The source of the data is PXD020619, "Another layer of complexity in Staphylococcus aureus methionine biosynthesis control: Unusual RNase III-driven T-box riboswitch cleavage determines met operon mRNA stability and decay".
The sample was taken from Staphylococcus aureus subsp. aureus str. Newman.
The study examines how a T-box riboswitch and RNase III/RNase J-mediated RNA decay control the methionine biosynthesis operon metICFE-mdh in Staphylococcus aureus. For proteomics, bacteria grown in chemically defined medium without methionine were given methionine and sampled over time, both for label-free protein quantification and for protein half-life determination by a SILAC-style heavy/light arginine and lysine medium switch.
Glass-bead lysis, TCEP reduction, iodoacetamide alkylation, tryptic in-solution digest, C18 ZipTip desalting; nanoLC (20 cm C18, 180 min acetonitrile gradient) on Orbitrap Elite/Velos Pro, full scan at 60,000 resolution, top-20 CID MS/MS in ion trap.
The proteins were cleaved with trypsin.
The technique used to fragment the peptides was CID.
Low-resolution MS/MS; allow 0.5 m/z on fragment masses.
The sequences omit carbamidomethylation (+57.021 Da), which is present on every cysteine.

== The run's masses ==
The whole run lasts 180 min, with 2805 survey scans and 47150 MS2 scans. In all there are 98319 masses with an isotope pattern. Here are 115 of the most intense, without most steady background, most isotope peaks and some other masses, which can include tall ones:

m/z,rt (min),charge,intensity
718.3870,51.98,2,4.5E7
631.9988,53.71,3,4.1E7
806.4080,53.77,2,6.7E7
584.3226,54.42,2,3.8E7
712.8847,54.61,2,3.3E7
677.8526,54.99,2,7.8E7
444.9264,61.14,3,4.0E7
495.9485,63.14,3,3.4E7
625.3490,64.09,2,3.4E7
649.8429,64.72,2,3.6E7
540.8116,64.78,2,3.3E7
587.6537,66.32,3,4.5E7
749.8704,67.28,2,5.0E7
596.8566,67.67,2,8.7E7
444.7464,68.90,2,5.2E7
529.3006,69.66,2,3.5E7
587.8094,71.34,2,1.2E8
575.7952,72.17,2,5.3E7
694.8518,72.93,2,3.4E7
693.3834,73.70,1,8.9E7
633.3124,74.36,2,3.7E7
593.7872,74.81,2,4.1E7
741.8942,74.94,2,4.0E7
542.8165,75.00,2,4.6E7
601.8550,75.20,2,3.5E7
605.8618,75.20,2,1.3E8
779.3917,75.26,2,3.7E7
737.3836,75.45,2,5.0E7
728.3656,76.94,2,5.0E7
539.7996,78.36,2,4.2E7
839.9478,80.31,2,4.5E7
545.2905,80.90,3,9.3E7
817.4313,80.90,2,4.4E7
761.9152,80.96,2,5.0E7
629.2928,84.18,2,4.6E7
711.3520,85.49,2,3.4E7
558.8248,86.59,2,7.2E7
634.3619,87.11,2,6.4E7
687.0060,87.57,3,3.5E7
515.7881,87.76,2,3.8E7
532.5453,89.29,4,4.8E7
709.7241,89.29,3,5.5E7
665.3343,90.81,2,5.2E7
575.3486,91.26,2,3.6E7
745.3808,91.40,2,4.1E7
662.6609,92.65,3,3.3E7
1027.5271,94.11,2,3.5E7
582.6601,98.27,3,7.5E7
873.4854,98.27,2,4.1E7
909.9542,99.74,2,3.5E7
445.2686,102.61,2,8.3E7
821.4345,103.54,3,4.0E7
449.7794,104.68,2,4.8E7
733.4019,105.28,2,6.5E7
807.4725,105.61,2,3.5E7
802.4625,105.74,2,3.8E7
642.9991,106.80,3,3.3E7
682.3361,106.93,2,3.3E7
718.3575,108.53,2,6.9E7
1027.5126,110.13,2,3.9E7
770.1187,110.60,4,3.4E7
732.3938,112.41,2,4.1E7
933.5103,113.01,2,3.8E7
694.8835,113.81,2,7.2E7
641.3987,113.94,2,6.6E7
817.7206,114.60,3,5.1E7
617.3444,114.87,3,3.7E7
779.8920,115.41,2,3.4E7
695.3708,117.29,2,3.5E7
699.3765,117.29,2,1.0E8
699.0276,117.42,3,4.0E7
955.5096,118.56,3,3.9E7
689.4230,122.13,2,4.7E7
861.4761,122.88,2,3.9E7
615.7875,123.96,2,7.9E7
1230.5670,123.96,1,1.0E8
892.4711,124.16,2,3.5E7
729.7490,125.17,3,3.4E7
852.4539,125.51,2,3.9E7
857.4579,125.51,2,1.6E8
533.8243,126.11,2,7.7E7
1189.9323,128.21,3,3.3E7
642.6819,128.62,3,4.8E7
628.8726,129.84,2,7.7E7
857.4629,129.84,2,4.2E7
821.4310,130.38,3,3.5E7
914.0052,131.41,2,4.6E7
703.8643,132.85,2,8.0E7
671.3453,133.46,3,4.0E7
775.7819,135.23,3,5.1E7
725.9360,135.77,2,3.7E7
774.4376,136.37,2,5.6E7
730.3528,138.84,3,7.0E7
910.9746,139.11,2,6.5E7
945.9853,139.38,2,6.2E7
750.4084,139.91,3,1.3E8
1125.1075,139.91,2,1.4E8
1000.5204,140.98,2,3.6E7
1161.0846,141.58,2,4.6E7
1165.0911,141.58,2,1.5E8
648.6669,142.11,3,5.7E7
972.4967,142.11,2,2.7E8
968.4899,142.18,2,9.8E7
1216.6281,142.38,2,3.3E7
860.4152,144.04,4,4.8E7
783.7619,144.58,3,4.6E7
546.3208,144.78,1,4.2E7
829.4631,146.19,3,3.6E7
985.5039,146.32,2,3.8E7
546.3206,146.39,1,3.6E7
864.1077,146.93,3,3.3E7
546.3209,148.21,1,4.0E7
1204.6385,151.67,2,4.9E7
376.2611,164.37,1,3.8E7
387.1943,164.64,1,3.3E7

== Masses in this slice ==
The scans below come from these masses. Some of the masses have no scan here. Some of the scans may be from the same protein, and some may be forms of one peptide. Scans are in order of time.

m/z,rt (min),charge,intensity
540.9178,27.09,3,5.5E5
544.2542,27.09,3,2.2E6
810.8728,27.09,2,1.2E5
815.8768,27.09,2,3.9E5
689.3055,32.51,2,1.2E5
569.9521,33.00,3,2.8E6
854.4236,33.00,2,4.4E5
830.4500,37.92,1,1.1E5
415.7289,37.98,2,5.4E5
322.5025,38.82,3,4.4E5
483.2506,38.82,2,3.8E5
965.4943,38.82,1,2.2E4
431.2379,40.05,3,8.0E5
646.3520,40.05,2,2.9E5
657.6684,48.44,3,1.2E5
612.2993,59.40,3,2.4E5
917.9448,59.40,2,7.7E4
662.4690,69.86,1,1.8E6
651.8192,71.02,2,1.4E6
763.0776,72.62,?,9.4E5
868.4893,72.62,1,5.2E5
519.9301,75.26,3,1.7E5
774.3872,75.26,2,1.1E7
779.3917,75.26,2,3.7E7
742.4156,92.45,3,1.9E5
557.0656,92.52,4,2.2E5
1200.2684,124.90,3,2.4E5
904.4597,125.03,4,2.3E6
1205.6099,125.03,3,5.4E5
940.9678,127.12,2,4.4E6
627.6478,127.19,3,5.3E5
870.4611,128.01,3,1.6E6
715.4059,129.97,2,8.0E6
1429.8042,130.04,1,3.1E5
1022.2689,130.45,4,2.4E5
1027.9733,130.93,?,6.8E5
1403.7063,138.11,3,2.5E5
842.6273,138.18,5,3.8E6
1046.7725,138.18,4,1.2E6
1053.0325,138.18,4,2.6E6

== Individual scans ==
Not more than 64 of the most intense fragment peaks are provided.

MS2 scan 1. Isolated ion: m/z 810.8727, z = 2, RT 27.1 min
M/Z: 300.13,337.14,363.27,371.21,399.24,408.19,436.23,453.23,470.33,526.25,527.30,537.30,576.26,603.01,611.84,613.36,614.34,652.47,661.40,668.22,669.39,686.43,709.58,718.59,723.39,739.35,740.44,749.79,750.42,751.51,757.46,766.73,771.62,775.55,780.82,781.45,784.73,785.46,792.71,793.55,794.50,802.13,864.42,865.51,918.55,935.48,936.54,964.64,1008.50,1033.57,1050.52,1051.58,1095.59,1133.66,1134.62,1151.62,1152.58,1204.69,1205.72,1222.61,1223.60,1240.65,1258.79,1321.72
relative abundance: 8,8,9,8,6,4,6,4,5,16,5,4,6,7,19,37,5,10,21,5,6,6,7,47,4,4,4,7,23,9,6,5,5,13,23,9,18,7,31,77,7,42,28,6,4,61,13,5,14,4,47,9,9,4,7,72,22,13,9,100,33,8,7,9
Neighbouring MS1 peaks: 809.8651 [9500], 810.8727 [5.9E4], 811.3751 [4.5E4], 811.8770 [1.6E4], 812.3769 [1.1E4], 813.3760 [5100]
Candidates:
#1 ANNVATDANHSYTSR (confidence 0.99)
From: UPF0478 protein SAV1739 (SAV1739, Q99TC5)
Interpreted peaks: b3 = 300.13 | y3 = 363.27 | a4 = 371.21 | b4 = 399.24 | b5-NH3 = 453.23 | b5 = 470.33 | y4 = 526.25 | y4 M+1 = 527.30 | y10(2+) = 576.26 | y11(2+) = 611.84 | y5 = 613.36 | y5 M+1 = 614.34 | y12-H2O(2+) = 652.47 | y12(2+) = 661.40 | b7-NH3 = 669.39 | b7 = 686.43 | y13(2+) = 718.59 | b8-H2O = 739.35 | b8-NH3 = 740.44 | y6 = 750.42 | y6 M+1 = 751.51 | b8 = 757.46 | y14(2+) = 775.55 | precursor-H2O(2+) = 802.13 | y7 = 864.42 | y7 M+1 = 865.51 | y8-NH3 = 918.55 | y8 = 935.48 | y8 M+1 = 936.54 | b10 = 1008.50 | y9-NH3 = 1033.57 | y9 = 1050.52 | y9 M+1 = 1051.58 | b11 = 1095.59 | y10-H2O = 1133.66 | y10-NH3 = 1134.62 | y10 = 1151.62 | y10 M+1 = 1152.58 | y11-H2O = 1204.69 | y11-H2O M+1 = 1205.72 | y11 = 1222.61 | y11 M+1 = 1223.60 | b12-H2O = 1240.65 | y12 = 1321.72

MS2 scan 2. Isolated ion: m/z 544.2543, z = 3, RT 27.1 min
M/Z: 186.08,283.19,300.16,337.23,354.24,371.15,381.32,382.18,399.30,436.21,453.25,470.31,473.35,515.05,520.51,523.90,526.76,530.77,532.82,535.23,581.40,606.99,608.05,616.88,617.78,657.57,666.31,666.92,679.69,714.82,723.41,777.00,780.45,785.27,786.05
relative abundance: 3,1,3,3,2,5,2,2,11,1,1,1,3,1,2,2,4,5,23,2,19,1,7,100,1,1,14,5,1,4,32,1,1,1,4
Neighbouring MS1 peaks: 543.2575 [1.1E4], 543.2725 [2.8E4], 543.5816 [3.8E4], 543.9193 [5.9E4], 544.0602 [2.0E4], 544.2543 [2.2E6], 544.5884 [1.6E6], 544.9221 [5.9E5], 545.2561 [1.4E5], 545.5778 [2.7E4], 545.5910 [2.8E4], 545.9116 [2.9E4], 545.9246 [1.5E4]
Relative to scan 1, this peptide measures about 10.01 Da heavier. Recurring here: that scan's b3 and b4. Shifted by that mass, divided by the ion's charge: that scan's y10(2+) to 581.40, y11(2+) to 616.88, y12(2+) to 666.31, y13(2+) to 723.41.
Candidates:
#1 ANNVATDANHSYTSR(+10) (confidence 0.99)
From: UPF0478 protein SAV1739 (SAV1739, Q99TC5)
Interpreted peaks: b2 = 186.08 | b3 = 300.16 | y9(3+) = 354.24 | b4 = 399.30 | y8(2+) = 473.35 | y9(2+) = 530.77 | y10(2+) = 581.40 | y11(2+) = 616.88 | y12(2+) = 666.31 | y13(2+) = 723.41

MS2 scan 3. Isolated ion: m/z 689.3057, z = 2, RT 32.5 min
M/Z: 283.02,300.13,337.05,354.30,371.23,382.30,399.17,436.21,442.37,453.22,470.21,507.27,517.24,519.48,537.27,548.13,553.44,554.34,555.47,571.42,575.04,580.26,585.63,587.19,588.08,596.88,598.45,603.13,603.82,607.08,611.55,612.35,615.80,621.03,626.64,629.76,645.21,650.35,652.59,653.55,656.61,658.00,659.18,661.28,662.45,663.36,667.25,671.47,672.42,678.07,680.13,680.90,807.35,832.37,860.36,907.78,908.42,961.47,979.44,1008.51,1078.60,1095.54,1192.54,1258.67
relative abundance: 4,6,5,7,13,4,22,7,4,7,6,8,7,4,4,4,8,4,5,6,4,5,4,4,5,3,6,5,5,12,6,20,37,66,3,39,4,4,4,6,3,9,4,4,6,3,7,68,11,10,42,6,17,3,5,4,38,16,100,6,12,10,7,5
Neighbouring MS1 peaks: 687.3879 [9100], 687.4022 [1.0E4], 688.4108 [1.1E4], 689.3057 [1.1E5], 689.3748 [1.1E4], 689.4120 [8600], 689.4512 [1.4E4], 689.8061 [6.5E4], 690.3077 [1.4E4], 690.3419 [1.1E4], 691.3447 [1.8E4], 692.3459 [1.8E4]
Compared with scan 1, the neutral mass is about 243.13 Da lighter. Shared peaks include scan 1's b3, b4, b5, b10 and b11. Shifted by that mass: that scan's y6 to 507.27 (y4 here), y9 to 807.35 (y7 here), y10 to 908.42 (y8 here), y11 to 979.44 (y9 here), y12 to 1078.60 (y10 here).
Candidates:
#1 ANNVATDANHSYT (confidence 0.99)
From: UPF0478 protein SAV1739 (SAV1739, Q99TC5)
Interpreted peaks: b3 = 300.13 | a4 = 371.23 | b4-NH3 = 382.30 | b4 = 399.17 | b5-NH3 = 453.22 | b5 = 470.21 | y4 = 507.27 | b6-H2O = 553.44 | b6 = 571.42 | y11(2+) = 596.88 | b12(2+) = 629.76 | precursor-H2O(2+) = 680.13 | y7 = 807.35 | y8 = 908.42 | y9-H2O = 961.47 | y9 = 979.44 | b10 = 1008.51 | y10 = 1078.60 | b11 = 1095.54 | y11 = 1192.54 | b12 = 1258.67

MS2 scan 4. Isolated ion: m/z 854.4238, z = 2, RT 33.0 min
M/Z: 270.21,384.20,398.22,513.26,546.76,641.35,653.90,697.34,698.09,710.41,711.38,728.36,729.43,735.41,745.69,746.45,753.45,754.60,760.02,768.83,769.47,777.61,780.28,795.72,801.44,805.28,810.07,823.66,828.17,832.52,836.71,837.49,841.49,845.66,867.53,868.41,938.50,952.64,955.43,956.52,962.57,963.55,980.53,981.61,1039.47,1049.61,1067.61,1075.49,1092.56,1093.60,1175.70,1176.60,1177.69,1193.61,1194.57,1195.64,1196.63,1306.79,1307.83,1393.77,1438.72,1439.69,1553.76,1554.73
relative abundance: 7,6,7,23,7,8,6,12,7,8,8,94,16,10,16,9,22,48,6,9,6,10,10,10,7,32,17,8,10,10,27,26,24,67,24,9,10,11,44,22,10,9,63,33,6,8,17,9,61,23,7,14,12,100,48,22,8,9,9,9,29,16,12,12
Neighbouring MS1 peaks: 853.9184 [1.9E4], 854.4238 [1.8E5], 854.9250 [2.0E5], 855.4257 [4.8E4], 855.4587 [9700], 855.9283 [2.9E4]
Candidates:
#1 VTNSITHNISQNEDK(+8) (confidence 0.99)
From: UPF0478 protein SAV1739 (SAV1739, Q99TC5)
Interpreted peaks: y2 = 270.21 | b4-H2O = 384.20 | y4 = 513.26 | y9(2+) = 546.76 | y5 = 641.35 | y11(2+) = 653.90 | y12(2+) = 697.34 | y6-H2O = 710.41 | y6-NH3 = 711.38 | y6 = 728.36 | y6 M+1 = 729.43 | b7-H2O = 735.41 | b7 = 753.45 | y13(2+) = 754.60 | b14(2+) = 777.61 | y14(2+) = 805.28 | y7 = 841.49 | precursor-H2O(2+) = 845.66 | b8 = 867.53 | b8 M+1 = 868.41 | y8-NH3 = 938.50 | y8 = 955.43 | y8 M+1 = 956.52 | b9-H2O = 962.57 | b9 = 980.53 | b9 M+1 = 981.61 | a10 = 1039.47 | b10-H2O = 1049.61 | b10 = 1067.61 | y9-NH3 = 1075.49 | y9 = 1092.56 | y9 M+1 = 1093.60 | y10-H2O = 1175.70 | y10-NH3 = 1176.60 | y10-NH3 M+1 = 1177.69 | y10 = 1193.61 | y10 M+1 = 1194.57 | y11 = 1306.79 | y11 M+1 = 1307.83 | y12 = 1393.77 | b13 = 1438.72 | b13 M+1 = 1439.69 | b14 = 1553.76 | b14 M+1 = 1554.73

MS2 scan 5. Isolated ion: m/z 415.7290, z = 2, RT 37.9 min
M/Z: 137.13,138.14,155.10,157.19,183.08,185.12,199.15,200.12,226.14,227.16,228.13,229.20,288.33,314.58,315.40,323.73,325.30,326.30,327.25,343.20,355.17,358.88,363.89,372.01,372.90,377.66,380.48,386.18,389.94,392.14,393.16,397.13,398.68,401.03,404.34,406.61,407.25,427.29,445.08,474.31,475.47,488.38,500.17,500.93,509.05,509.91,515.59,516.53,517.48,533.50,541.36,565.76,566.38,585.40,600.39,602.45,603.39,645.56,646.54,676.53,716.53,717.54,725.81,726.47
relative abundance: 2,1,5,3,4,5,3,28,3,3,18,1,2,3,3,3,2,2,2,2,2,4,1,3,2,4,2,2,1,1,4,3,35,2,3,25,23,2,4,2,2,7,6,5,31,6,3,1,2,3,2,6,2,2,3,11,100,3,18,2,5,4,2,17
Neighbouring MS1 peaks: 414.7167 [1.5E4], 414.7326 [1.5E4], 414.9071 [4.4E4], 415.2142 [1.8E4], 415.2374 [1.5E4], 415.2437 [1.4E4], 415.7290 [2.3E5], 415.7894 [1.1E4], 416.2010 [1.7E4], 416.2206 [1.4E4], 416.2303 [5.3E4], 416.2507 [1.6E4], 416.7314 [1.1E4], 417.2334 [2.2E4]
Candidates:
#1 NLDYVAK(+8) (confidence 0.99)
From: UPF0478 protein SAV1739 (SAV1739, Q99TC5)
Interpreted peaks: y1-H2O = 137.13 | y1 = 155.10 | a2 = 200.12 | y2 = 226.14 | b2 = 228.13 | precursor-H2O(2+) = 406.61 | y5-H2O = 585.40 | y5 = 603.39 | b6 = 676.53 | y6 = 716.53

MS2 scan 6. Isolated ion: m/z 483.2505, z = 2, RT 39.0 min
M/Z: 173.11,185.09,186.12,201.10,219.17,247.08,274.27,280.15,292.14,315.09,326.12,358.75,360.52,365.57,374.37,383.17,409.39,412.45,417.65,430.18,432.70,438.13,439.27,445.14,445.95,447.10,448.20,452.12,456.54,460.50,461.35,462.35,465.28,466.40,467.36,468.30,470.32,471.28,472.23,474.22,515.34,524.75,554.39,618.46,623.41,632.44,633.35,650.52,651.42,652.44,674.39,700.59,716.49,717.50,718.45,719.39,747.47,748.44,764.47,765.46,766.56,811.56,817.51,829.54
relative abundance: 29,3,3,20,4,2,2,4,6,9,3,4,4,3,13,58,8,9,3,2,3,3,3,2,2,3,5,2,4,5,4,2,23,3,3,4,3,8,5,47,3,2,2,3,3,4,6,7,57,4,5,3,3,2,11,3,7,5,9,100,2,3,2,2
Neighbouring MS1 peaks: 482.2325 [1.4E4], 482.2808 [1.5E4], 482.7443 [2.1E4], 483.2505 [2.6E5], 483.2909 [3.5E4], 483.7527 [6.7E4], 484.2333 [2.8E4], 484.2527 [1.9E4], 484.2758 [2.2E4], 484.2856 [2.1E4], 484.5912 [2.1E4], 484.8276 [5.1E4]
Candidates:
#1 TVNPFDHK(+8) (confidence 0.99)
From: Glutamyl-tRNA(Gln) amidotransferase subunit A (gatA, A6QIC8)
Interpreted peaks: a2 = 173.11 | b2 = 201.10 | y2-H2O = 274.27 | y2 = 292.14 | b3 = 315.09 | y6-H2O(2+) = 374.37 | y6(2+) = 383.17 | b4 = 412.45 | precursor-H2O(2+) = 474.22 | y4 = 554.39 | y5-H2O = 633.35 | y5 = 651.42 | y5 M+1 = 652.44 | b6 = 674.39 | y6-H2O = 747.47 | y6 = 765.46 | y6 M+1 = 766.56 | b7 = 811.56

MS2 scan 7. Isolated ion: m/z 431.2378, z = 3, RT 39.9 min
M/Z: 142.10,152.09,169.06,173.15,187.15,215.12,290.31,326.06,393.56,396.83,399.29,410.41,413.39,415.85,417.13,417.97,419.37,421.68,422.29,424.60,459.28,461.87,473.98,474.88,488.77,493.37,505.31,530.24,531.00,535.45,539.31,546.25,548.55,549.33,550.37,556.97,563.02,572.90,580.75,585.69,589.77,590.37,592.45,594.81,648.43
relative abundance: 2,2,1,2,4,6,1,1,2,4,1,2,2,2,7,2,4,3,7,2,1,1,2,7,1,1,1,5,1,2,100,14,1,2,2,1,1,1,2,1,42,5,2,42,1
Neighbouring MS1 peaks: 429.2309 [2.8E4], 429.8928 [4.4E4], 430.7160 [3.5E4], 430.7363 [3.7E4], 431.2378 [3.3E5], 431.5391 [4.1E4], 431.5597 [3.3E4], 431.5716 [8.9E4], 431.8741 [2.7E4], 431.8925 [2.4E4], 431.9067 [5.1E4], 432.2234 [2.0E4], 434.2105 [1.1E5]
Candidates:
#1 LTEDIQGK(+8)VDR(+10) (confidence 0.99)
From: UPF0478 protein SAV1739 (SAV1739, Q99TC5)
Interpreted peaks: a2 = 187.15 | b2 = 215.12 | y7(2+) = 417.13 | y8(2+) = 474.88 | y9-H2O(2+) = 530.24 | y9(2+) = 539.31 | b10-NH3(2+) = 546.25 | y10(2+) = 589.77

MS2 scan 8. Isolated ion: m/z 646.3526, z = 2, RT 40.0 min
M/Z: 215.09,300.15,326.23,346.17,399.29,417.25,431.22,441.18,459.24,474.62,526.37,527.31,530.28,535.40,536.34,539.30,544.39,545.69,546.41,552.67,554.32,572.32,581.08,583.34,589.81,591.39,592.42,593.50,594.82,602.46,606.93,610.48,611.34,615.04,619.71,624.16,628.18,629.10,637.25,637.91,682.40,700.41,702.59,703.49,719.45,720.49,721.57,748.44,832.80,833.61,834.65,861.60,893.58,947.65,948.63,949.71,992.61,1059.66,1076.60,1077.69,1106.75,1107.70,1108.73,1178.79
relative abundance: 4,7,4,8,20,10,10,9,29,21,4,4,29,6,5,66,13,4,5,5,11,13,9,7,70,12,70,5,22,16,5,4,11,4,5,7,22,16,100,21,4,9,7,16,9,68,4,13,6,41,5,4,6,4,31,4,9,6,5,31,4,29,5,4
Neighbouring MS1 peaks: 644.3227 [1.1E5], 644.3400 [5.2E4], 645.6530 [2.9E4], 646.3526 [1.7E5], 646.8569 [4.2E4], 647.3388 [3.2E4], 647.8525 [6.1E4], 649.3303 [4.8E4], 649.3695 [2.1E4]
The same neutral mass as scan 7, in a different charge state and at about the same time. Shared peaks include scan 7's b2, y7(2+), y9(2+) and y10(2+).
Candidates:
#1 LTEDIQGK(+8)VDR(+10) (confidence 0.99)
From: UPF0478 protein SAV1739 (SAV1739, Q99TC5)
Interpreted peaks: b2 = 215.09 | y2 = 300.15 | b3-H2O = 326.23 | y3 = 399.29 | y7(2+) = 417.25 | a4 = 431.22 | b4-H2O = 441.18 | b4 = 459.24 | y4 = 535.40 | y9(2+) = 539.30 | a5 = 544.39 | b5-H2O = 554.32 | b5 = 572.32 | y10-H2O(2+) = 581.08 | y10(2+) = 589.81 | y5 = 592.42 | y5 M+1 = 593.50 | precursor-H2O(2+) = 637.25 | b6-H2O = 682.40 | b6 = 700.41 | y6-H2O = 702.59 | y6-NH3 = 703.49 | y6 = 720.49 | y6 M+1 = 721.57 | y7 = 833.61 | y7 M+1 = 834.65 | b8 = 893.58 | y8 = 948.63 | y8 M+1 = 949.71 | b9 = 992.61 | y9-H2O = 1059.66 | y9 = 1077.69 | b10 = 1107.70 | b10 M+1 = 1108.73 | y10 = 1178.79

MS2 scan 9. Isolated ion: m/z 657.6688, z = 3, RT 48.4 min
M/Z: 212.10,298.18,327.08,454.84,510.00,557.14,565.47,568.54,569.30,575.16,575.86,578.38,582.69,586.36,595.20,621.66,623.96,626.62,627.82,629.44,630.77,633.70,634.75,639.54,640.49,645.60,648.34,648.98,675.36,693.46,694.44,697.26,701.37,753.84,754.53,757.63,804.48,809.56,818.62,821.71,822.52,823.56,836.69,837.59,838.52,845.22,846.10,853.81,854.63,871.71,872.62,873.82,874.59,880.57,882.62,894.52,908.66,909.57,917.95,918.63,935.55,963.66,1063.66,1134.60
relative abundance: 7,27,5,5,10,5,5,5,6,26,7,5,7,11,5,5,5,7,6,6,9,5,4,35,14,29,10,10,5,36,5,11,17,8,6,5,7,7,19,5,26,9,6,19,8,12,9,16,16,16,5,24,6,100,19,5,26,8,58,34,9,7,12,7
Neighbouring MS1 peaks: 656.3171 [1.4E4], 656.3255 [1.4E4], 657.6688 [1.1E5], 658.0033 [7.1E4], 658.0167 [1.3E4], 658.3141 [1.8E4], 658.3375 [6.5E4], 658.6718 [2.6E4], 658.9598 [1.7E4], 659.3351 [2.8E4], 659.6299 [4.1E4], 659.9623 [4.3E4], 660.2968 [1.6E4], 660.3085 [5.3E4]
Candidates:
#1 K(+8)AQELDELQAK(+8)DQMDGK(+8) (confidence 0.99)
From: Glutamyl-tRNA(Gln) amidotransferase subunit A (gatA, A6QIC8)
Interpreted peaks: y2 = 212.10 | y8(2+) = 454.84 | y9-H2O(2+) = 510.00 | y5-NH3 = 569.30 | b5 = 578.38 | y5 = 586.36 | y11(2+) = 639.54 | b6-H2O = 675.36 | b6 or b12(2+) = 693.46 | y12(2+) = 697.26 | y6 = 701.37 | y13(2+) = 753.84 | b13(2+) = 757.63 | b7-H2O = 804.48 | y14-H2O(2+) = 809.56 | y14(2+) = 818.62 | b7 = 822.52 | b7 M+1 = 823.56 | y7 = 837.59 | y7 M+1 = 838.52 | b15-H2O(2+) = 871.71 | b15(2+) = 880.57 | y15(2+) = 882.62 | y8 = 908.66 | y8 M+1 = 909.57 | y16(2+) = 917.95 | b8 = 935.55 | b9 = 1063.66 | b10 = 1134.60

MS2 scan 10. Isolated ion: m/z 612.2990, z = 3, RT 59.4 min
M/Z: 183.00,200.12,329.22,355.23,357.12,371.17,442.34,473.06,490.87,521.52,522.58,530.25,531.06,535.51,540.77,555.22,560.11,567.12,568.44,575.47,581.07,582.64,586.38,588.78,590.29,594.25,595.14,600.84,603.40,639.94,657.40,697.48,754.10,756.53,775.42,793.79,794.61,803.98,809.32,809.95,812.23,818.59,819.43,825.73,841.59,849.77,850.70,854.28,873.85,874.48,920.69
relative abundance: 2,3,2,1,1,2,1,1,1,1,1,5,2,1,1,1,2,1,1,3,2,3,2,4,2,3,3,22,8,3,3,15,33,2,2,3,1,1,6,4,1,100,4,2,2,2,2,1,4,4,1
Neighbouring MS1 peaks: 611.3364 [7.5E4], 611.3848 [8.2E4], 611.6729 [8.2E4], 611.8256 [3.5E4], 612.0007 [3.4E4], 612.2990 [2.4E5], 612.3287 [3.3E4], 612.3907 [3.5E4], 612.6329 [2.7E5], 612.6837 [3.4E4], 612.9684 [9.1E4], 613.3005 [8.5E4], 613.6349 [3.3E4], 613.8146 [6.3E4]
Against scan 9, this peptide measures about 136.11 Da lighter. The peaks in common include scan 9's y5, y11(2+), y12(2+), y13(2+) and y14(2+).
Candidates:
#1 AQELDELQAK(+8)DQMDGK(+8) (confidence 0.90)
From: Glutamyl-tRNA(Gln) amidotransferase subunit A (gatA, A6QIC8)
Interpreted peaks: b2 = 200.12 | b3 = 329.22 | y10(2+) = 575.47 | y5 = 586.38 | y15(3+) = 588.78 | y11(2+) = 639.94 | y12(2+) = 697.48 | y13(2+) = 754.10 | y14(2+) = 818.59

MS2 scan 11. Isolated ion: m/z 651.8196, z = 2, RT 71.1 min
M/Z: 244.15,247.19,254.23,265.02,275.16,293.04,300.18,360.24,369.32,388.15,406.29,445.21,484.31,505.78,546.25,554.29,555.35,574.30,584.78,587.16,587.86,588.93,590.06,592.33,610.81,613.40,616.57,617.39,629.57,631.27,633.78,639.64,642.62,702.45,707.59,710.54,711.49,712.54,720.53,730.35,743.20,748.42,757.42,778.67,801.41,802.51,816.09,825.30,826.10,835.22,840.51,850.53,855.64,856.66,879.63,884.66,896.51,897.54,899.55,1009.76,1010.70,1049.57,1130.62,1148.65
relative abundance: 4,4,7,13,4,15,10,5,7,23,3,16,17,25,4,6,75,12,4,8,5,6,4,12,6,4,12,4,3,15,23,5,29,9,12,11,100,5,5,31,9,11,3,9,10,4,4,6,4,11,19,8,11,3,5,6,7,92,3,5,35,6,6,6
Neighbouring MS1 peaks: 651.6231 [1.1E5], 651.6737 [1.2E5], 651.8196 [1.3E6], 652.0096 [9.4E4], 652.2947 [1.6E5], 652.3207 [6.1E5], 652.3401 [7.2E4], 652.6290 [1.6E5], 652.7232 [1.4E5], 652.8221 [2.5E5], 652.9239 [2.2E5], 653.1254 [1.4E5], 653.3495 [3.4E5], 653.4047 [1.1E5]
Candidates:
#1 EYLGEGVADDVK(+8) (confidence 0.99)
From: Glutamyl-tRNA(Gln) amidotransferase subunit A (gatA, A6QIC8)
Interpreted peaks: y2 = 254.23 | b2-H2O = 275.16 | b2 = 293.04 | y3 = 369.32 | b3-H2O = 388.15 | b3 = 406.29 | b4-H2O = 445.21 | y4 = 484.31 | y10(2+) = 505.78 | y5 = 555.35 | b5-H2O = 574.30 | b5 = 592.33 | b6-H2O = 631.27 | y7 = 711.49 | y7 M+1 = 712.54 | b7-H2O = 730.35 | b7 = 748.42 | b8-H2O = 801.41 | b8-H2O M+1 = 802.51 | y8 = 840.51 | y9 = 897.54 | y10 = 1010.70 | b10 = 1049.57 | b11-H2O = 1130.62 | b11 = 1148.65

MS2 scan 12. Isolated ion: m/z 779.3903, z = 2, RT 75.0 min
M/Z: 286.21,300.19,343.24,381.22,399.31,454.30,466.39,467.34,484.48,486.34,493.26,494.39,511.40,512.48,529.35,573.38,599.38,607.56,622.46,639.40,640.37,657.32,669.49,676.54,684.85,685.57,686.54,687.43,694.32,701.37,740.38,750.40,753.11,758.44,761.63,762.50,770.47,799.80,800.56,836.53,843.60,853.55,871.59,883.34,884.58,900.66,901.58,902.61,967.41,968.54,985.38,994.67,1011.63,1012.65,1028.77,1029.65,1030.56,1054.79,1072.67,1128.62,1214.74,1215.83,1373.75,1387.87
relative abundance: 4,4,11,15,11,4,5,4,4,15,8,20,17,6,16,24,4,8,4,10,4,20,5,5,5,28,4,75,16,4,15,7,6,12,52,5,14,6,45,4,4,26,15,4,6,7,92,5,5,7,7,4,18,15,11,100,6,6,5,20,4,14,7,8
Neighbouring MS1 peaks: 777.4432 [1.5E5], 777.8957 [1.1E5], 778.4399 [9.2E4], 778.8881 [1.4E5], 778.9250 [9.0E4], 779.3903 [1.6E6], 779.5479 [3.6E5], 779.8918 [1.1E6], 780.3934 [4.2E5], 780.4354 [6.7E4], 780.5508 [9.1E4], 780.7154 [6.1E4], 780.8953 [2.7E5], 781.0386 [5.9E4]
Candidates:
#1 GIGDSVQTLNSSVDR(+10) (confidence 0.99)
From: UPF0478 protein SAV1739 (SAV1739, Q99TC5)
Interpreted peaks: y2 = 300.19 | b4 = 343.24 | y3-H2O = 381.22 | y3 = 399.31 | y4 = 486.34 | b6-H2O = 511.40 | b6-H2O M+1 = 512.48 | b6 = 529.35 | y5 = 573.38 | b7-H2O = 639.40 | b7 = 657.32 | y6-H2O = 669.49 | y13-H2O(2+) = 685.57 | y6 = 687.43 | y13(2+) = 694.32 | b8-H2O = 740.38 | b8 = 758.44 | precursor-H2O(2+) = 770.47 | y7 = 800.56 | a9 = 843.60 | b9-H2O = 853.55 | b9 = 871.59 | y8-NH3 = 884.58 | y8 = 901.58 | y8 M+1 = 902.61 | b10-NH3 = 968.54 | y9-H2O = 1011.63 | y9 = 1029.65 | y9 M+1 = 1030.56 | b11 = 1072.67 | y10 = 1128.62 | y11 = 1215.83 | b14 = 1373.75 | y13 = 1387.87

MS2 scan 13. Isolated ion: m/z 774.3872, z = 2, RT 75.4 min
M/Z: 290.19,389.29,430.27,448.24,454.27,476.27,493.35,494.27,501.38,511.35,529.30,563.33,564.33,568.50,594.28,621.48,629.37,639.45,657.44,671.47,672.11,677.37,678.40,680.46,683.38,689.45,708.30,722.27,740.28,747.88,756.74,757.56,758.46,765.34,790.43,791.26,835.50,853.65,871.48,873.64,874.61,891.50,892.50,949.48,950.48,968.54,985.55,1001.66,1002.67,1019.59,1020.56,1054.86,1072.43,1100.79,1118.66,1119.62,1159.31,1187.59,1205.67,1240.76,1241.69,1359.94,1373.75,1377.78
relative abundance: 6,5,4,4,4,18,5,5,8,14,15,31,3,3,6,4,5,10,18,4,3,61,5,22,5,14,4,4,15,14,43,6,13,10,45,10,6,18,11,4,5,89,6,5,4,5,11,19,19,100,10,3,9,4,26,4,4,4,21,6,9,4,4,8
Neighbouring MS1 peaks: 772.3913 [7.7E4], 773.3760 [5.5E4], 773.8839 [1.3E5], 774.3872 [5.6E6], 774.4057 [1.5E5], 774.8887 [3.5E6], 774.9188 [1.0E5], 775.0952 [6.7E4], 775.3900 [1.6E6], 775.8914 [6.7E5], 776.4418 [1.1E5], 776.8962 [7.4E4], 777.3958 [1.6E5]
Against scan 12, this peptide measures about 10.01 Da lighter. Shared peaks include scan 12's b6, b7, b8, b9, b11 and b14. Moved by the same mass: scan 12's y2 to 290.19, y3 to 389.29, y4 to 476.27, y5 to 563.33, y6 to 677.37.
Candidates:
#1 GIGDSVQTLNSSVDR (confidence 0.99)
From: UPF0478 protein SAV1739 (SAV1739, Q99TC5)
Interpreted peaks: y2 = 290.19 | y3 = 389.29 | b5 = 430.27 | y4 = 476.27 | a6 or y9-H2O(2+) = 501.38 | b6-H2O = 511.35 | b6 = 529.30 | y5 = 563.33 | y5 M+1 = 564.33 | a7 = 629.37 | b7-H2O = 639.45 | b7 = 657.44 | y6 = 677.37 | y6 M+1 = 678.40 | y13-H2O(2+) = 680.46 | y13(2+) = 689.45 | b8 = 758.46 | precursor-H2O(2+) = 765.34 | y7 = 790.43 | y7 M+1 = 791.26 | b9 = 871.48 | y8-H2O = 873.64 | y8 = 891.50 | y8 M+1 = 892.50 | b10-NH3 = 968.54 | b10 = 985.55 | y9 = 1019.59 | y9 M+1 = 1020.56 | b11 = 1072.43 | y10 = 1118.66 | y10 M+1 = 1119.62 | y11-H2O = 1187.59 | y11 = 1205.67 | b13-H2O = 1240.76 | b13-NH3 = 1241.69 | b14 = 1373.75 | y13 = 1377.78

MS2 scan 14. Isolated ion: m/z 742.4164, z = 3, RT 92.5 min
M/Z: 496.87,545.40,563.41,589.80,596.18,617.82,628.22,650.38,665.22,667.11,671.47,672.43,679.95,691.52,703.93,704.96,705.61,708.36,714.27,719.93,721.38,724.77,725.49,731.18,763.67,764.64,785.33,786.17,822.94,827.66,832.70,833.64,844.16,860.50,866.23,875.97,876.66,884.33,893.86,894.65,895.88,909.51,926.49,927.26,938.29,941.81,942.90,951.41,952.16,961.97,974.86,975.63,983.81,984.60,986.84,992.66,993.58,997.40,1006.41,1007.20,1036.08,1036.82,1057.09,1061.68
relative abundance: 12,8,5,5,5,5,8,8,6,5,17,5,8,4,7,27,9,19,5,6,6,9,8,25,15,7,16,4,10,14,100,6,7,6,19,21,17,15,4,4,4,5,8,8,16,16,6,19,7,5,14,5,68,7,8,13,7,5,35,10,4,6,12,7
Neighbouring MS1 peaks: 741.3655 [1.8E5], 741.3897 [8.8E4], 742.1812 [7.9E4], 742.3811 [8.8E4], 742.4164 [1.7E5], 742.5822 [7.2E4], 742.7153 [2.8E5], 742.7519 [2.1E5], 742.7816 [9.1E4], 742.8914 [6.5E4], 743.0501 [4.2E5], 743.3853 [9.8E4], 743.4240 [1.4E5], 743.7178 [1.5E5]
Candidates:
#1 LTEDIQGK(+8)VDR(+10)LNSVVDAVK(+8) (confidence 0.99)
From: UPF0478 protein SAV1739 (SAV1739, Q99TC5)
Interpreted peaks: b9(2+) = 496.87 | y17(3+) or b11-H2O(2+) = 628.22 | y12(2+) = 667.11 | y19(3+) = 704.96 | y7-NH3 = 708.36 | y7 = 725.49 | y14(2+) = 763.67 | y15(2+) = 827.66 | b15(2+) = 844.16 | y17(2+) = 941.81 | b17(2+) = 951.41 | b9 = 992.66 | b9 M+1 = 993.58 | y18(2+) = 1006.41 | b19(2+) = 1036.08

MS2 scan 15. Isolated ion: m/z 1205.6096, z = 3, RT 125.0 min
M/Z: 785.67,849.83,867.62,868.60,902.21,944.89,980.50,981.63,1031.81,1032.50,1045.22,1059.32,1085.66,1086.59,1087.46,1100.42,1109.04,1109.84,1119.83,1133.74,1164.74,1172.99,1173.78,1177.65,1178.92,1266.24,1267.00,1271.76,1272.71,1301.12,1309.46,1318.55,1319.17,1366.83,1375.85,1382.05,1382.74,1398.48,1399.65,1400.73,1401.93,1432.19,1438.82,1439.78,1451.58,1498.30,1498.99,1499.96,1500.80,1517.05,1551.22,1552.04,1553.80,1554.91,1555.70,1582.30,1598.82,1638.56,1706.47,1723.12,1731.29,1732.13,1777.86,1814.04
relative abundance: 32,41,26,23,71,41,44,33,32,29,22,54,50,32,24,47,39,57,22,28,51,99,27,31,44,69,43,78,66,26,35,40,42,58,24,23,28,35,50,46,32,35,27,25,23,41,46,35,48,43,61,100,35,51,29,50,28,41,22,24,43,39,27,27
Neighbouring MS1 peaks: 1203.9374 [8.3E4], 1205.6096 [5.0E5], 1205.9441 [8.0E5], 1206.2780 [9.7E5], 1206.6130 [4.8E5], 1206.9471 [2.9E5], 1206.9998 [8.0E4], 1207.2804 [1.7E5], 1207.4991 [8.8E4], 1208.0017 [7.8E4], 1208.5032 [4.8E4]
Compared with scan 4, the neutral mass is about 1906.97 Da heavier. Recurring here: scan 4's b8, b9, b13 and b14. Shifted by that mass, divided by the ion's charge: scan 4's b14(2+) to 1731.29 (b31(2+) here).
Candidates:
#1 VTNSITHNISQNEDK(+8)ISQVVQWSNVAMEIADK(+8) (confidence 0.99)
From: UPF0478 protein SAV1739 (SAV1739, Q99TC5)
Interpreted peaks: y7 = 785.67 | b8 = 867.62 | b16(2+) = 902.21 | b9 = 980.50 | b9 M+1 = 981.63 | y18(2+) = 1031.81 | b19(2+) = 1059.32 | y10 = 1085.66 | y10 M+1 = 1086.59 | b20(2+) = 1109.04 | b21(2+) or y31(3+) = 1172.99 | y11 = 1271.76 | y11 M+1 = 1272.71 | b23(2+) = 1309.46 | y23(2+) = 1318.55 | y12-NH3 = 1382.74 | y12 = 1399.65 | y12 M+1 = 1400.73 | y25(2+) = 1432.19 | b13 = 1438.82 | b13 M+1 = 1439.78 | b26(2+) = 1451.58 | y13 = 1498.99 | y13 M+1 = 1499.96 | b27(2+) = 1517.05 | y27(2+) = 1551.22 | b14 = 1553.80 | b31(2+) = 1731.29

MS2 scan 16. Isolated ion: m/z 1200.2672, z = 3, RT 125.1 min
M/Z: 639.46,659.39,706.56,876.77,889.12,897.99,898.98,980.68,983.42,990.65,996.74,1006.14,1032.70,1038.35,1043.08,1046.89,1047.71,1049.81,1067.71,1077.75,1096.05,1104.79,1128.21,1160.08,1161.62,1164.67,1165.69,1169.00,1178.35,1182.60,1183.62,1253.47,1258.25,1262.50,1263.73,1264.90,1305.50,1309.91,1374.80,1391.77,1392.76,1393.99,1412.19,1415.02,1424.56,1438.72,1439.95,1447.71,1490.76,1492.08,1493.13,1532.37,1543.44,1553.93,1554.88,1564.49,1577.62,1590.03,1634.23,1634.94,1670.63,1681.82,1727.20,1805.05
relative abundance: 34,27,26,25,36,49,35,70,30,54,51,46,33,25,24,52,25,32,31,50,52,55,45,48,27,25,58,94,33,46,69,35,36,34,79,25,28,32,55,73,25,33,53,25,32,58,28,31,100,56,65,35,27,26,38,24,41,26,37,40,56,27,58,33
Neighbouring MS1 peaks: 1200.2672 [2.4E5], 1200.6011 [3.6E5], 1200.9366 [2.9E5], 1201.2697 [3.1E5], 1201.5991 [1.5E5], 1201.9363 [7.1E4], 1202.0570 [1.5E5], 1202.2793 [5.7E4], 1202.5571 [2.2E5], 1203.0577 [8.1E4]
Compared with scan 15, this peptide measures about 16.03 Da lighter. The peaks in common include that scan's b9, b13 and b14.
Candidates:
#1 VTNSITHNISQNEDKISQVVQWSNVAMEIADK (confidence 0.99)
From: UPF0478 protein SAV1739 (SAV1739, Q99TC5)
Interpreted peaks: y6 = 706.56 | y8 = 876.77 | b16(2+) = 897.99 | b9 = 980.68 | y9 = 990.65 | b10 = 1067.71 | y10 = 1077.75 | b20(2+) = 1104.79 | y31-H2O(3+) = 1161.62 | b21(2+) = 1169.00 | y11 = 1263.73 | y11 M+1 = 1264.90 | b23(2+) = 1305.50 | b12 = 1309.91 | y12 = 1391.77 | y12 M+1 = 1392.76 | b25(2+) = 1412.19 | y25-H2O(2+) = 1415.02 | b13 = 1438.72 | b26(2+) = 1447.71 | y13 = 1490.76 | b14 = 1553.93 | b28(2+) = 1577.62 | y14 = 1590.03 | b29(2+) = 1634.23 | b15 = 1681.82 | b31(2+) = 1727.20 | y16 = 1805.05

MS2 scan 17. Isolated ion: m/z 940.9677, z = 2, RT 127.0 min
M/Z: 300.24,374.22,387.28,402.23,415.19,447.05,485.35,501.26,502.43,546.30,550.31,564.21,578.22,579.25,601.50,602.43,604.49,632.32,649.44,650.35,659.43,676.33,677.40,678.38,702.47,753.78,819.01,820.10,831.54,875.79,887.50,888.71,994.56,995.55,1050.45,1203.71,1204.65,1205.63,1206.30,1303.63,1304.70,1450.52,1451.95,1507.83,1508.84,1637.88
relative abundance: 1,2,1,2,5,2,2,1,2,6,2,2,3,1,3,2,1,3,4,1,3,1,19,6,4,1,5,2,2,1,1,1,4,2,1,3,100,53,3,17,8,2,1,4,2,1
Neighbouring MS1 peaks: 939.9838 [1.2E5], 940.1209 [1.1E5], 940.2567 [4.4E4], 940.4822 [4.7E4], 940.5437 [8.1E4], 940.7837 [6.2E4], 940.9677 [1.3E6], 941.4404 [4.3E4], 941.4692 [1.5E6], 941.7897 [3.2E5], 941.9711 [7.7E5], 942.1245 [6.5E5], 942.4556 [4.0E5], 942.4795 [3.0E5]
Candidates:
#1 MLEGFVPIYESTVMEK(+8) (confidence 0.99)
From: Glutamyl-tRNA(Gln) amidotransferase subunit A (gatA, A6QIC8)
Interpreted peaks: y3 = 415.19 | b5 = 578.22 | b5 M+1 = 579.25 | a6 = 649.44 | b6-H2O = 659.43 | b6 = 677.40 | b6 M+1 = 678.38 | y6 = 702.47 | y14(2+) = 819.01 | y7 = 831.54 | b8 = 887.50 | y8 = 994.56 | y8 M+1 = 995.55 | y10 = 1204.65 | y10 M+1 = 1205.63 | y11 = 1303.63 | y11 M+1 = 1304.70 | y13 = 1507.83 | y13 M+1 = 1508.84

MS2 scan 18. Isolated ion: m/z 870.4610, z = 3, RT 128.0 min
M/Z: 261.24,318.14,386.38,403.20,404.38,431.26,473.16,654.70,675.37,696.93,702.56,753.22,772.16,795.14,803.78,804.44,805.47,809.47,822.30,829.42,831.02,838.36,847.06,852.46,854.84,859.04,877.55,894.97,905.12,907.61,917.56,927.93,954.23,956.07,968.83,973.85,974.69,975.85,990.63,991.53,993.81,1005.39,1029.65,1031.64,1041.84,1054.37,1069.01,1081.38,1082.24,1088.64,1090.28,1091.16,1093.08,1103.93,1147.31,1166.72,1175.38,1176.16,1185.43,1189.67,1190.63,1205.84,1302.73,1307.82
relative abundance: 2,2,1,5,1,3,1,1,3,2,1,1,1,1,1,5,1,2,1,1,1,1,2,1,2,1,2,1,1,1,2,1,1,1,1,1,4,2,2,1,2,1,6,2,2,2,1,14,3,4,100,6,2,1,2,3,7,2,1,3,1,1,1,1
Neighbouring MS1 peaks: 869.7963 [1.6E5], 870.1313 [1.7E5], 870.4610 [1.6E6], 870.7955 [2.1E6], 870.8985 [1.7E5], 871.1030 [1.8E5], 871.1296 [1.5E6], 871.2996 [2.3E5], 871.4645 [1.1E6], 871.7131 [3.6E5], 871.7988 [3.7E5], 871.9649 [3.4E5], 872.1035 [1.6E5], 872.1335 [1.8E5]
Candidates:
#1 LFGIPMGIK(+8)DNIITNGLETTCASK(+8) (confidence 0.99)
From: Glutamyl-tRNA(Gln) amidotransferase subunit A (gatA, A6QIC8)
Interpreted peaks: b4 = 431.26 | y6 = 675.37 | y7 = 804.44 | y7 M+1 = 805.47 | y8 = 917.56 | y9 = 974.69 | y9 M+1 = 975.85 | y20-H2O(2+) = 1081.38 | y10 = 1088.64 | y20(2+) = 1090.28 | y22(2+) = 1175.38 | y11 = 1189.67 | y11 M+1 = 1190.63

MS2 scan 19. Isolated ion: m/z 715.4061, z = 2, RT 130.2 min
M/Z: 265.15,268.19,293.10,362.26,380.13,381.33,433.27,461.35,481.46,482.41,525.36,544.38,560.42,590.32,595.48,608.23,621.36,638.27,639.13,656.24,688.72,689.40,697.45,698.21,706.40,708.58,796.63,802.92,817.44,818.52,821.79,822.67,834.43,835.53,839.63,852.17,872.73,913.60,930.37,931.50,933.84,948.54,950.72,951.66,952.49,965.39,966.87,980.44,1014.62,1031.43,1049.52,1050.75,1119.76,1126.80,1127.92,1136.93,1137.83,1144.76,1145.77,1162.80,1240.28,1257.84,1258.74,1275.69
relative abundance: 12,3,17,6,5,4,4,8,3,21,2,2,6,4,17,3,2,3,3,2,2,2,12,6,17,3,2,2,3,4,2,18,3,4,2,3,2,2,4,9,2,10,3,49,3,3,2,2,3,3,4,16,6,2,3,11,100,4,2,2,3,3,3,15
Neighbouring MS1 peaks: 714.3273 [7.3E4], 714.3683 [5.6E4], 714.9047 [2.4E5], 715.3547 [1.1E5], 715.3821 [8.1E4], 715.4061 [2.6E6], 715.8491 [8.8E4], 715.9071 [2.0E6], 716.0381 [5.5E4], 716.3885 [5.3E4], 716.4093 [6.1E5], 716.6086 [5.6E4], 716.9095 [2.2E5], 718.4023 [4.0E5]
Candidates:
#1 YESVENLLTLIK(+8) (confidence 0.99)
From: Glutamyl-tRNA(Gln) amidotransferase subunit A (gatA, A6QIC8)
Interpreted peaks: a2 = 265.15 | y2 = 268.19 | b2 = 293.10 | b3-H2O = 362.26 | b3 = 380.13 | y3 = 381.33 | b4-H2O = 461.35 | y4 = 482.41 | b5-H2O = 590.32 | y5 = 595.48 | b5 = 608.23 | precursor-H2O(2+) = 706.40 | y6 = 708.58 | b7-H2O = 817.44 | b7-NH3 = 818.52 | y7 = 822.67 | b7 = 835.53 | b8-NH3 = 931.50 | b8 = 948.54 | y8 = 951.66 | y8 M+1 = 952.49 | b9 = 1049.52 | y9 = 1050.75 | y10-H2O = 1119.76 | y10 = 1137.83 | b10-H2O = 1144.76 | b10 = 1162.80 | b11-H2O = 1257.84 | b11-NH3 = 1258.74 | b11 = 1275.69

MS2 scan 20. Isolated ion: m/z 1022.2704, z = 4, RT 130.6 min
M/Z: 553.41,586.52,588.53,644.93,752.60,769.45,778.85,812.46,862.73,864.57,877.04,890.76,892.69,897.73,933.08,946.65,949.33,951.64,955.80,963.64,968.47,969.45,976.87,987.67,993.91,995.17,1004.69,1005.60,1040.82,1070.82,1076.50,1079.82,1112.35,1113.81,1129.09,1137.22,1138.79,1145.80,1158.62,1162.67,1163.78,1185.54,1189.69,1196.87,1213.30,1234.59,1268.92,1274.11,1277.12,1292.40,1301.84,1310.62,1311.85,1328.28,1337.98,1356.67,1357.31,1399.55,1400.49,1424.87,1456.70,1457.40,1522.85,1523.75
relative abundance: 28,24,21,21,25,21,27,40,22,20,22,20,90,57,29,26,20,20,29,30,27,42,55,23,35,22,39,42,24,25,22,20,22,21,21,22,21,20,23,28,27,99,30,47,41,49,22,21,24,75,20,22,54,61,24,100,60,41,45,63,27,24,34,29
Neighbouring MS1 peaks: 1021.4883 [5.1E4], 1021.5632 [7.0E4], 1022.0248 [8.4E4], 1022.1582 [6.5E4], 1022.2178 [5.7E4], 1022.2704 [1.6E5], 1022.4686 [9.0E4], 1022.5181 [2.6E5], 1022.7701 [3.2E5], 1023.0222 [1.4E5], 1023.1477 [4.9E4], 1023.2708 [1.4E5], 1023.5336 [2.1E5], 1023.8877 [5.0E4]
Candidates:
#1 NVK(+8)DNAIVLEAISGADVNDSTSAPVDDVDFTSEIGK(+8)DIK(+8) (confidence 0.90)
From: Glutamyl-tRNA(Gln) amidotransferase subunit A (gatA, A6QIC8)
Interpreted peaks: b11(2+) = 588.53 | b12(2+) = 644.93 | b15(2+) or y21(3+) = 752.60 | y16(2+) = 897.73 | y17(2+) = 933.08 | y29(3+) = 995.17 | y20(2+) = 1070.82 | b11-NH3 = 1158.62 | y22(2+) = 1185.54 | y23(2+) = 1234.59 | y24(2+) = 1292.40 | y27(2+) = 1399.55 | y28(2+) = 1456.70

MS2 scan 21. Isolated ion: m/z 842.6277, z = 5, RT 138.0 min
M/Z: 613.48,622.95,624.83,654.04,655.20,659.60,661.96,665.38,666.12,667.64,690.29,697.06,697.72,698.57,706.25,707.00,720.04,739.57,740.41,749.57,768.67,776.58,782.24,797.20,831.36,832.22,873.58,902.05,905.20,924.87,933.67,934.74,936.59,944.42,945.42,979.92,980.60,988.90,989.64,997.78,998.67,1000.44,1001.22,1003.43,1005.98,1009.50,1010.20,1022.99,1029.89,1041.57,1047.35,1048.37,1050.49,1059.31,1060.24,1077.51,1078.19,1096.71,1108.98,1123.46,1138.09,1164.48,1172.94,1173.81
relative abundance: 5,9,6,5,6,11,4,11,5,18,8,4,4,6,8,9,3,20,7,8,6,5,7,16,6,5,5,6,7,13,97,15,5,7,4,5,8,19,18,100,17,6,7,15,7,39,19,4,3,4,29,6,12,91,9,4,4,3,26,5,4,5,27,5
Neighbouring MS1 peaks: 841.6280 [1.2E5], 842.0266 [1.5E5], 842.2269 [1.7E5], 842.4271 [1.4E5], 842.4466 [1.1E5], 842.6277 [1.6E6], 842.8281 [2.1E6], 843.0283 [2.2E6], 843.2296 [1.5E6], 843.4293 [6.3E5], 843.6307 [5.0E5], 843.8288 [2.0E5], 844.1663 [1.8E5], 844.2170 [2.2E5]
Candidates:
#1 VTNSITHNISQNEDK(+8)ISQVVQWSNVAMEIADK(+8)WQNR(+10) (confidence 0.90)
From: UPF0478 protein SAV1739 (SAV1739, Q99TC5)
Interpreted peaks: y5 = 749.57 | y13(2+) or y20-H2O(3+) = 797.20 | y15(2+) = 933.67 | b9 = 980.60 | y16(2+) = 997.78 | b18(2+) = 1009.50 | b19(2+) = 1059.31 | y18(2+) = 1096.71 | b20(2+) or y28-H2O(3+) = 1108.98 | b21(2+) = 1172.94

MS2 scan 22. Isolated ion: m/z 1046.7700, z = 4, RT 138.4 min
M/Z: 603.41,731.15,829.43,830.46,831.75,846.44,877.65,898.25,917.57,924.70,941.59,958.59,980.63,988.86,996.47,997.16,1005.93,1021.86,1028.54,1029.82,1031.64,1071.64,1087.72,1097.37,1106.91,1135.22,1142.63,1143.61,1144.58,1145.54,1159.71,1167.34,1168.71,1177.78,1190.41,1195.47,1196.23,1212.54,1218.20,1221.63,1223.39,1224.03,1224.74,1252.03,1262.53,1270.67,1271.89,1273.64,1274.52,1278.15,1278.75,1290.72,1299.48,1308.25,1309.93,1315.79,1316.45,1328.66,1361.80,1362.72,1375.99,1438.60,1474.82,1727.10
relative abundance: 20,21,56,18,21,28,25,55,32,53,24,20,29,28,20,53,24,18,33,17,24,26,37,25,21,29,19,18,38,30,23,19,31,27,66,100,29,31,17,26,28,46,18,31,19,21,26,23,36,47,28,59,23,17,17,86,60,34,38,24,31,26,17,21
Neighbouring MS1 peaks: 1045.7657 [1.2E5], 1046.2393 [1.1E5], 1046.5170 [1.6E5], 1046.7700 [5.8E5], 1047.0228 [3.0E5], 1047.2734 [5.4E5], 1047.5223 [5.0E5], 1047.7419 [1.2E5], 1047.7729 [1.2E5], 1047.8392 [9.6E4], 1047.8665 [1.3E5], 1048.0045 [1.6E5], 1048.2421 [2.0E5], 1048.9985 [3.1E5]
Candidates:
#1 VTNSITHNISQNEDKISQVVQWSN(deam)VAMEIADKWQNR (confidence 0.45)
#2 VTN(deam)SITHNISQNEDKISQVVQWSNVAMEIADKWQNR (confidence 0.10)
#3 VTNSITHNISQN(deam)EDKISQVVQWSNVAMEIADKWQNR (confidence 0.10)
#4 VTNSITHN(deam)ISQNEDKISQVVQWSNVAMEIADKWQNR (confidence 0.10)
The site of the modification is ambiguous.
From: UPF0478 protein SAV1739 (SAV1739, Q99TC5), if the peptide is right
Interpreted peaks (best match): y4 = 603.41 | y6 = 846.44 | b16(2+) = 898.25 | y7 = 917.57 | b17(2+) = 941.59 | b9 = 980.63 | b18(2+) = 1005.93 | y28(3+) = 1106.91 | y9-NH3 = 1142.63 | y9 = 1159.71 | b21(2+) = 1168.71 | b11-H2O = 1177.78 | y30(3+) = 1190.41 | y31(3+) = 1224.03 | y21(2+) = 1252.03 | y10-NH3 = 1273.64 | y10 = 1290.72 | b34(3+) = 1299.48 | y22(2+) = 1316.45 | y11 = 1361.80

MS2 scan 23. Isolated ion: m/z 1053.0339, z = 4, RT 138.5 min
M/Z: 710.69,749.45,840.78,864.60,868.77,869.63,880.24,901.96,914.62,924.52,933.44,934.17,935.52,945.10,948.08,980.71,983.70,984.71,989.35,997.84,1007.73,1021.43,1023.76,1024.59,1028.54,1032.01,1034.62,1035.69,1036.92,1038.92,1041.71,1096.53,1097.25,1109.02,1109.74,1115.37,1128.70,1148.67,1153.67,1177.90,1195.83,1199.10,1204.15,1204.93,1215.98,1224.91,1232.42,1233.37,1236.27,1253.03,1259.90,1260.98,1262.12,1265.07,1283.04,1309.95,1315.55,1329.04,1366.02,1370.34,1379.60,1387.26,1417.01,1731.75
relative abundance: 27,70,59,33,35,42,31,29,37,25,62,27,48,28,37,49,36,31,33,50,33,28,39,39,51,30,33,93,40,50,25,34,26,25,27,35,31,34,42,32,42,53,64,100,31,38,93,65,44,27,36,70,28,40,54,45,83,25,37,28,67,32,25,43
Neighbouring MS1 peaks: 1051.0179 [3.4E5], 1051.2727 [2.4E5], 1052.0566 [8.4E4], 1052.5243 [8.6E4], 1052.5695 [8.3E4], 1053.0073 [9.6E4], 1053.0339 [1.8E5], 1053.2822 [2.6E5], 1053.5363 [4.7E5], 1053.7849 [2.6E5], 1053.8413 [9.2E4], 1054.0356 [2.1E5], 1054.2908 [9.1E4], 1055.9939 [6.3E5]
The same neutral mass as scan 21, in a different charge state. Recurring here: scan 21's b9, y5 and y18(2+).
Candidates:
#1 VTNSITHNISQNEDK(+8)ISQVVQWSNVAMEIADK(+8)WQNR(+10) (confidence 0.99)
From: UPF0478 protein SAV1739 (SAV1739, Q99TC5)
Interpreted peaks: y5 = 749.45 | y6 = 864.60 | b16(2+) = 901.96 | y7 = 935.52 | b9 = 980.71 | y18(2+) = 1096.53 | b20(2+) = 1109.02 | y9 = 1177.90 | b11 = 1195.83 | y20(2+) = 1204.15 | y21(2+) = 1260.98 | y22(2+) = 1329.04 | y11 = 1379.60

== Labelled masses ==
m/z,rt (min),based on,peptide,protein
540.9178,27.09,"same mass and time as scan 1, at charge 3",ANNVATDANHSYTSR,SAV1739
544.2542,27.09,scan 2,ANNVATDANHSYTSR(+10),SAV1739
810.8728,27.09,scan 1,ANNVATDANHSYTSR,SAV1739
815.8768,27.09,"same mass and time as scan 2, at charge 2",ANNVATDANHSYTSR(+10),SAV1739
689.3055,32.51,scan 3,ANNVATDANHSYT,SAV1739
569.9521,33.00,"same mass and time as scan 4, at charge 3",VTNSITHNISQNEDK(+8),SAV1739
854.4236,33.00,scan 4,VTNSITHNISQNEDK(+8),SAV1739
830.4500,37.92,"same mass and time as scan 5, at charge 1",NLDYVAK(+8),SAV1739
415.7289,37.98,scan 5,NLDYVAK(+8),SAV1739
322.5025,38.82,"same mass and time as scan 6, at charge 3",TVNPFDHK(+8),gatA
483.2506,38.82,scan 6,TVNPFDHK(+8),gatA
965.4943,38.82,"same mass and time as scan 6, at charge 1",TVNPFDHK(+8),gatA
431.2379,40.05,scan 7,LTEDIQGK(+8)VDR(+10),SAV1739
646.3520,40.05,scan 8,LTEDIQGK(+8)VDR(+10),SAV1739
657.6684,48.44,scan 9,K(+8)AQELDELQAK(+8)DQMDGK(+8),gatA
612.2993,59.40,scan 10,AQELDELQAK(+8)DQMDGK(+8),gatA
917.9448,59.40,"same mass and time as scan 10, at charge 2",AQELDELQAK(+8)DQMDGK(+8),gatA
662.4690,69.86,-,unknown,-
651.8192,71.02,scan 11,EYLGEGVADDVK(+8),gatA
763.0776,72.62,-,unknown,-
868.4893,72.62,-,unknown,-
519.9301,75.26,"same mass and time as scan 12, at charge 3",GIGDSVQTLNSSVDR(+10),SAV1739
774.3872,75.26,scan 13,GIGDSVQTLNSSVDR,SAV1739
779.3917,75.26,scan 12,GIGDSVQTLNSSVDR(+10),SAV1739
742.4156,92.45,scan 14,LTEDIQGK(+8)VDR(+10)LNSVVDAVK(+8),SAV1739
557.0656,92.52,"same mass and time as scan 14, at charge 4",LTEDIQGK(+8)VDR(+10)LNSVVDAVK(+8),SAV1739
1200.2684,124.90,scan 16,VTNSITHNISQNEDKISQVVQWSNVAMEIADK,SAV1739
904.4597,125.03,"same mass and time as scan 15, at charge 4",VTNSITHNISQNEDK(+8)ISQVVQWSNVAMEIADK(+8),SAV1739
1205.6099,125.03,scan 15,VTNSITHNISQNEDK(+8)ISQVVQWSNVAMEIADK(+8),SAV1739
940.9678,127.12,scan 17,MLEGFVPIYESTVMEK(+8),gatA
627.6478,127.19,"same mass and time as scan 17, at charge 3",MLEGFVPIYESTVMEK(+8),gatA
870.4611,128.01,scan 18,LFGIPMGIK(+8)DNIITNGLETTCASK(+8),gatA
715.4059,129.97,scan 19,YESVENLLTLIK(+8),gatA
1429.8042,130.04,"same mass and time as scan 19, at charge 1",YESVENLLTLIK(+8),gatA
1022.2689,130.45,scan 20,NVK(+8)DNAIVLEAISGADVNDSTSAPVDDVDFTSEIGK(+8)DIK(+8),gatA
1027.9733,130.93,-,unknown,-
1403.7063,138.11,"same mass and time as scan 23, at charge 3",VTNSITHNISQNEDK(+8)ISQVVQWSNVAMEIADK(+8)WQNR(+10),SAV1739
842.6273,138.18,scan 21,VTNSITHNISQNEDK(+8)ISQVVQWSNVAMEIADK(+8)WQNR(+10),SAV1739
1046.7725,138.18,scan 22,VTNSITHNISQNEDKISQVVQWSN(deam)VAMEIADKWQNR (only a guess),"SAV1739, if the peptide is right"
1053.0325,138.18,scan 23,VTNSITHNISQNEDK(+8)ISQVVQWSNVAMEIADK(+8)WQNR(+10),SAV1739

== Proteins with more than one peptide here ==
- Scans 1, 2, 3, 4, 5, 7, 8, 12, 13, 14, 15, 16, 21 and 23: 9 peptides of UPF0478 protein SAV1739 (SAV1739, Q99TC5). These scans cover residues 33-39, 65-135 and 146-160 of its 163 residues. Scan 22 may belong here too.
- Scans 6, 9, 10, 11, 17, 18, 19 and 20: 8 peptides of Glutamyl-tRNA(Gln) amidotransferase subunit A (gatA, A6QIC8). These scans cover residues 5-16, 54-110, 141-148, 219-257 and 266-277 of its 485 residues.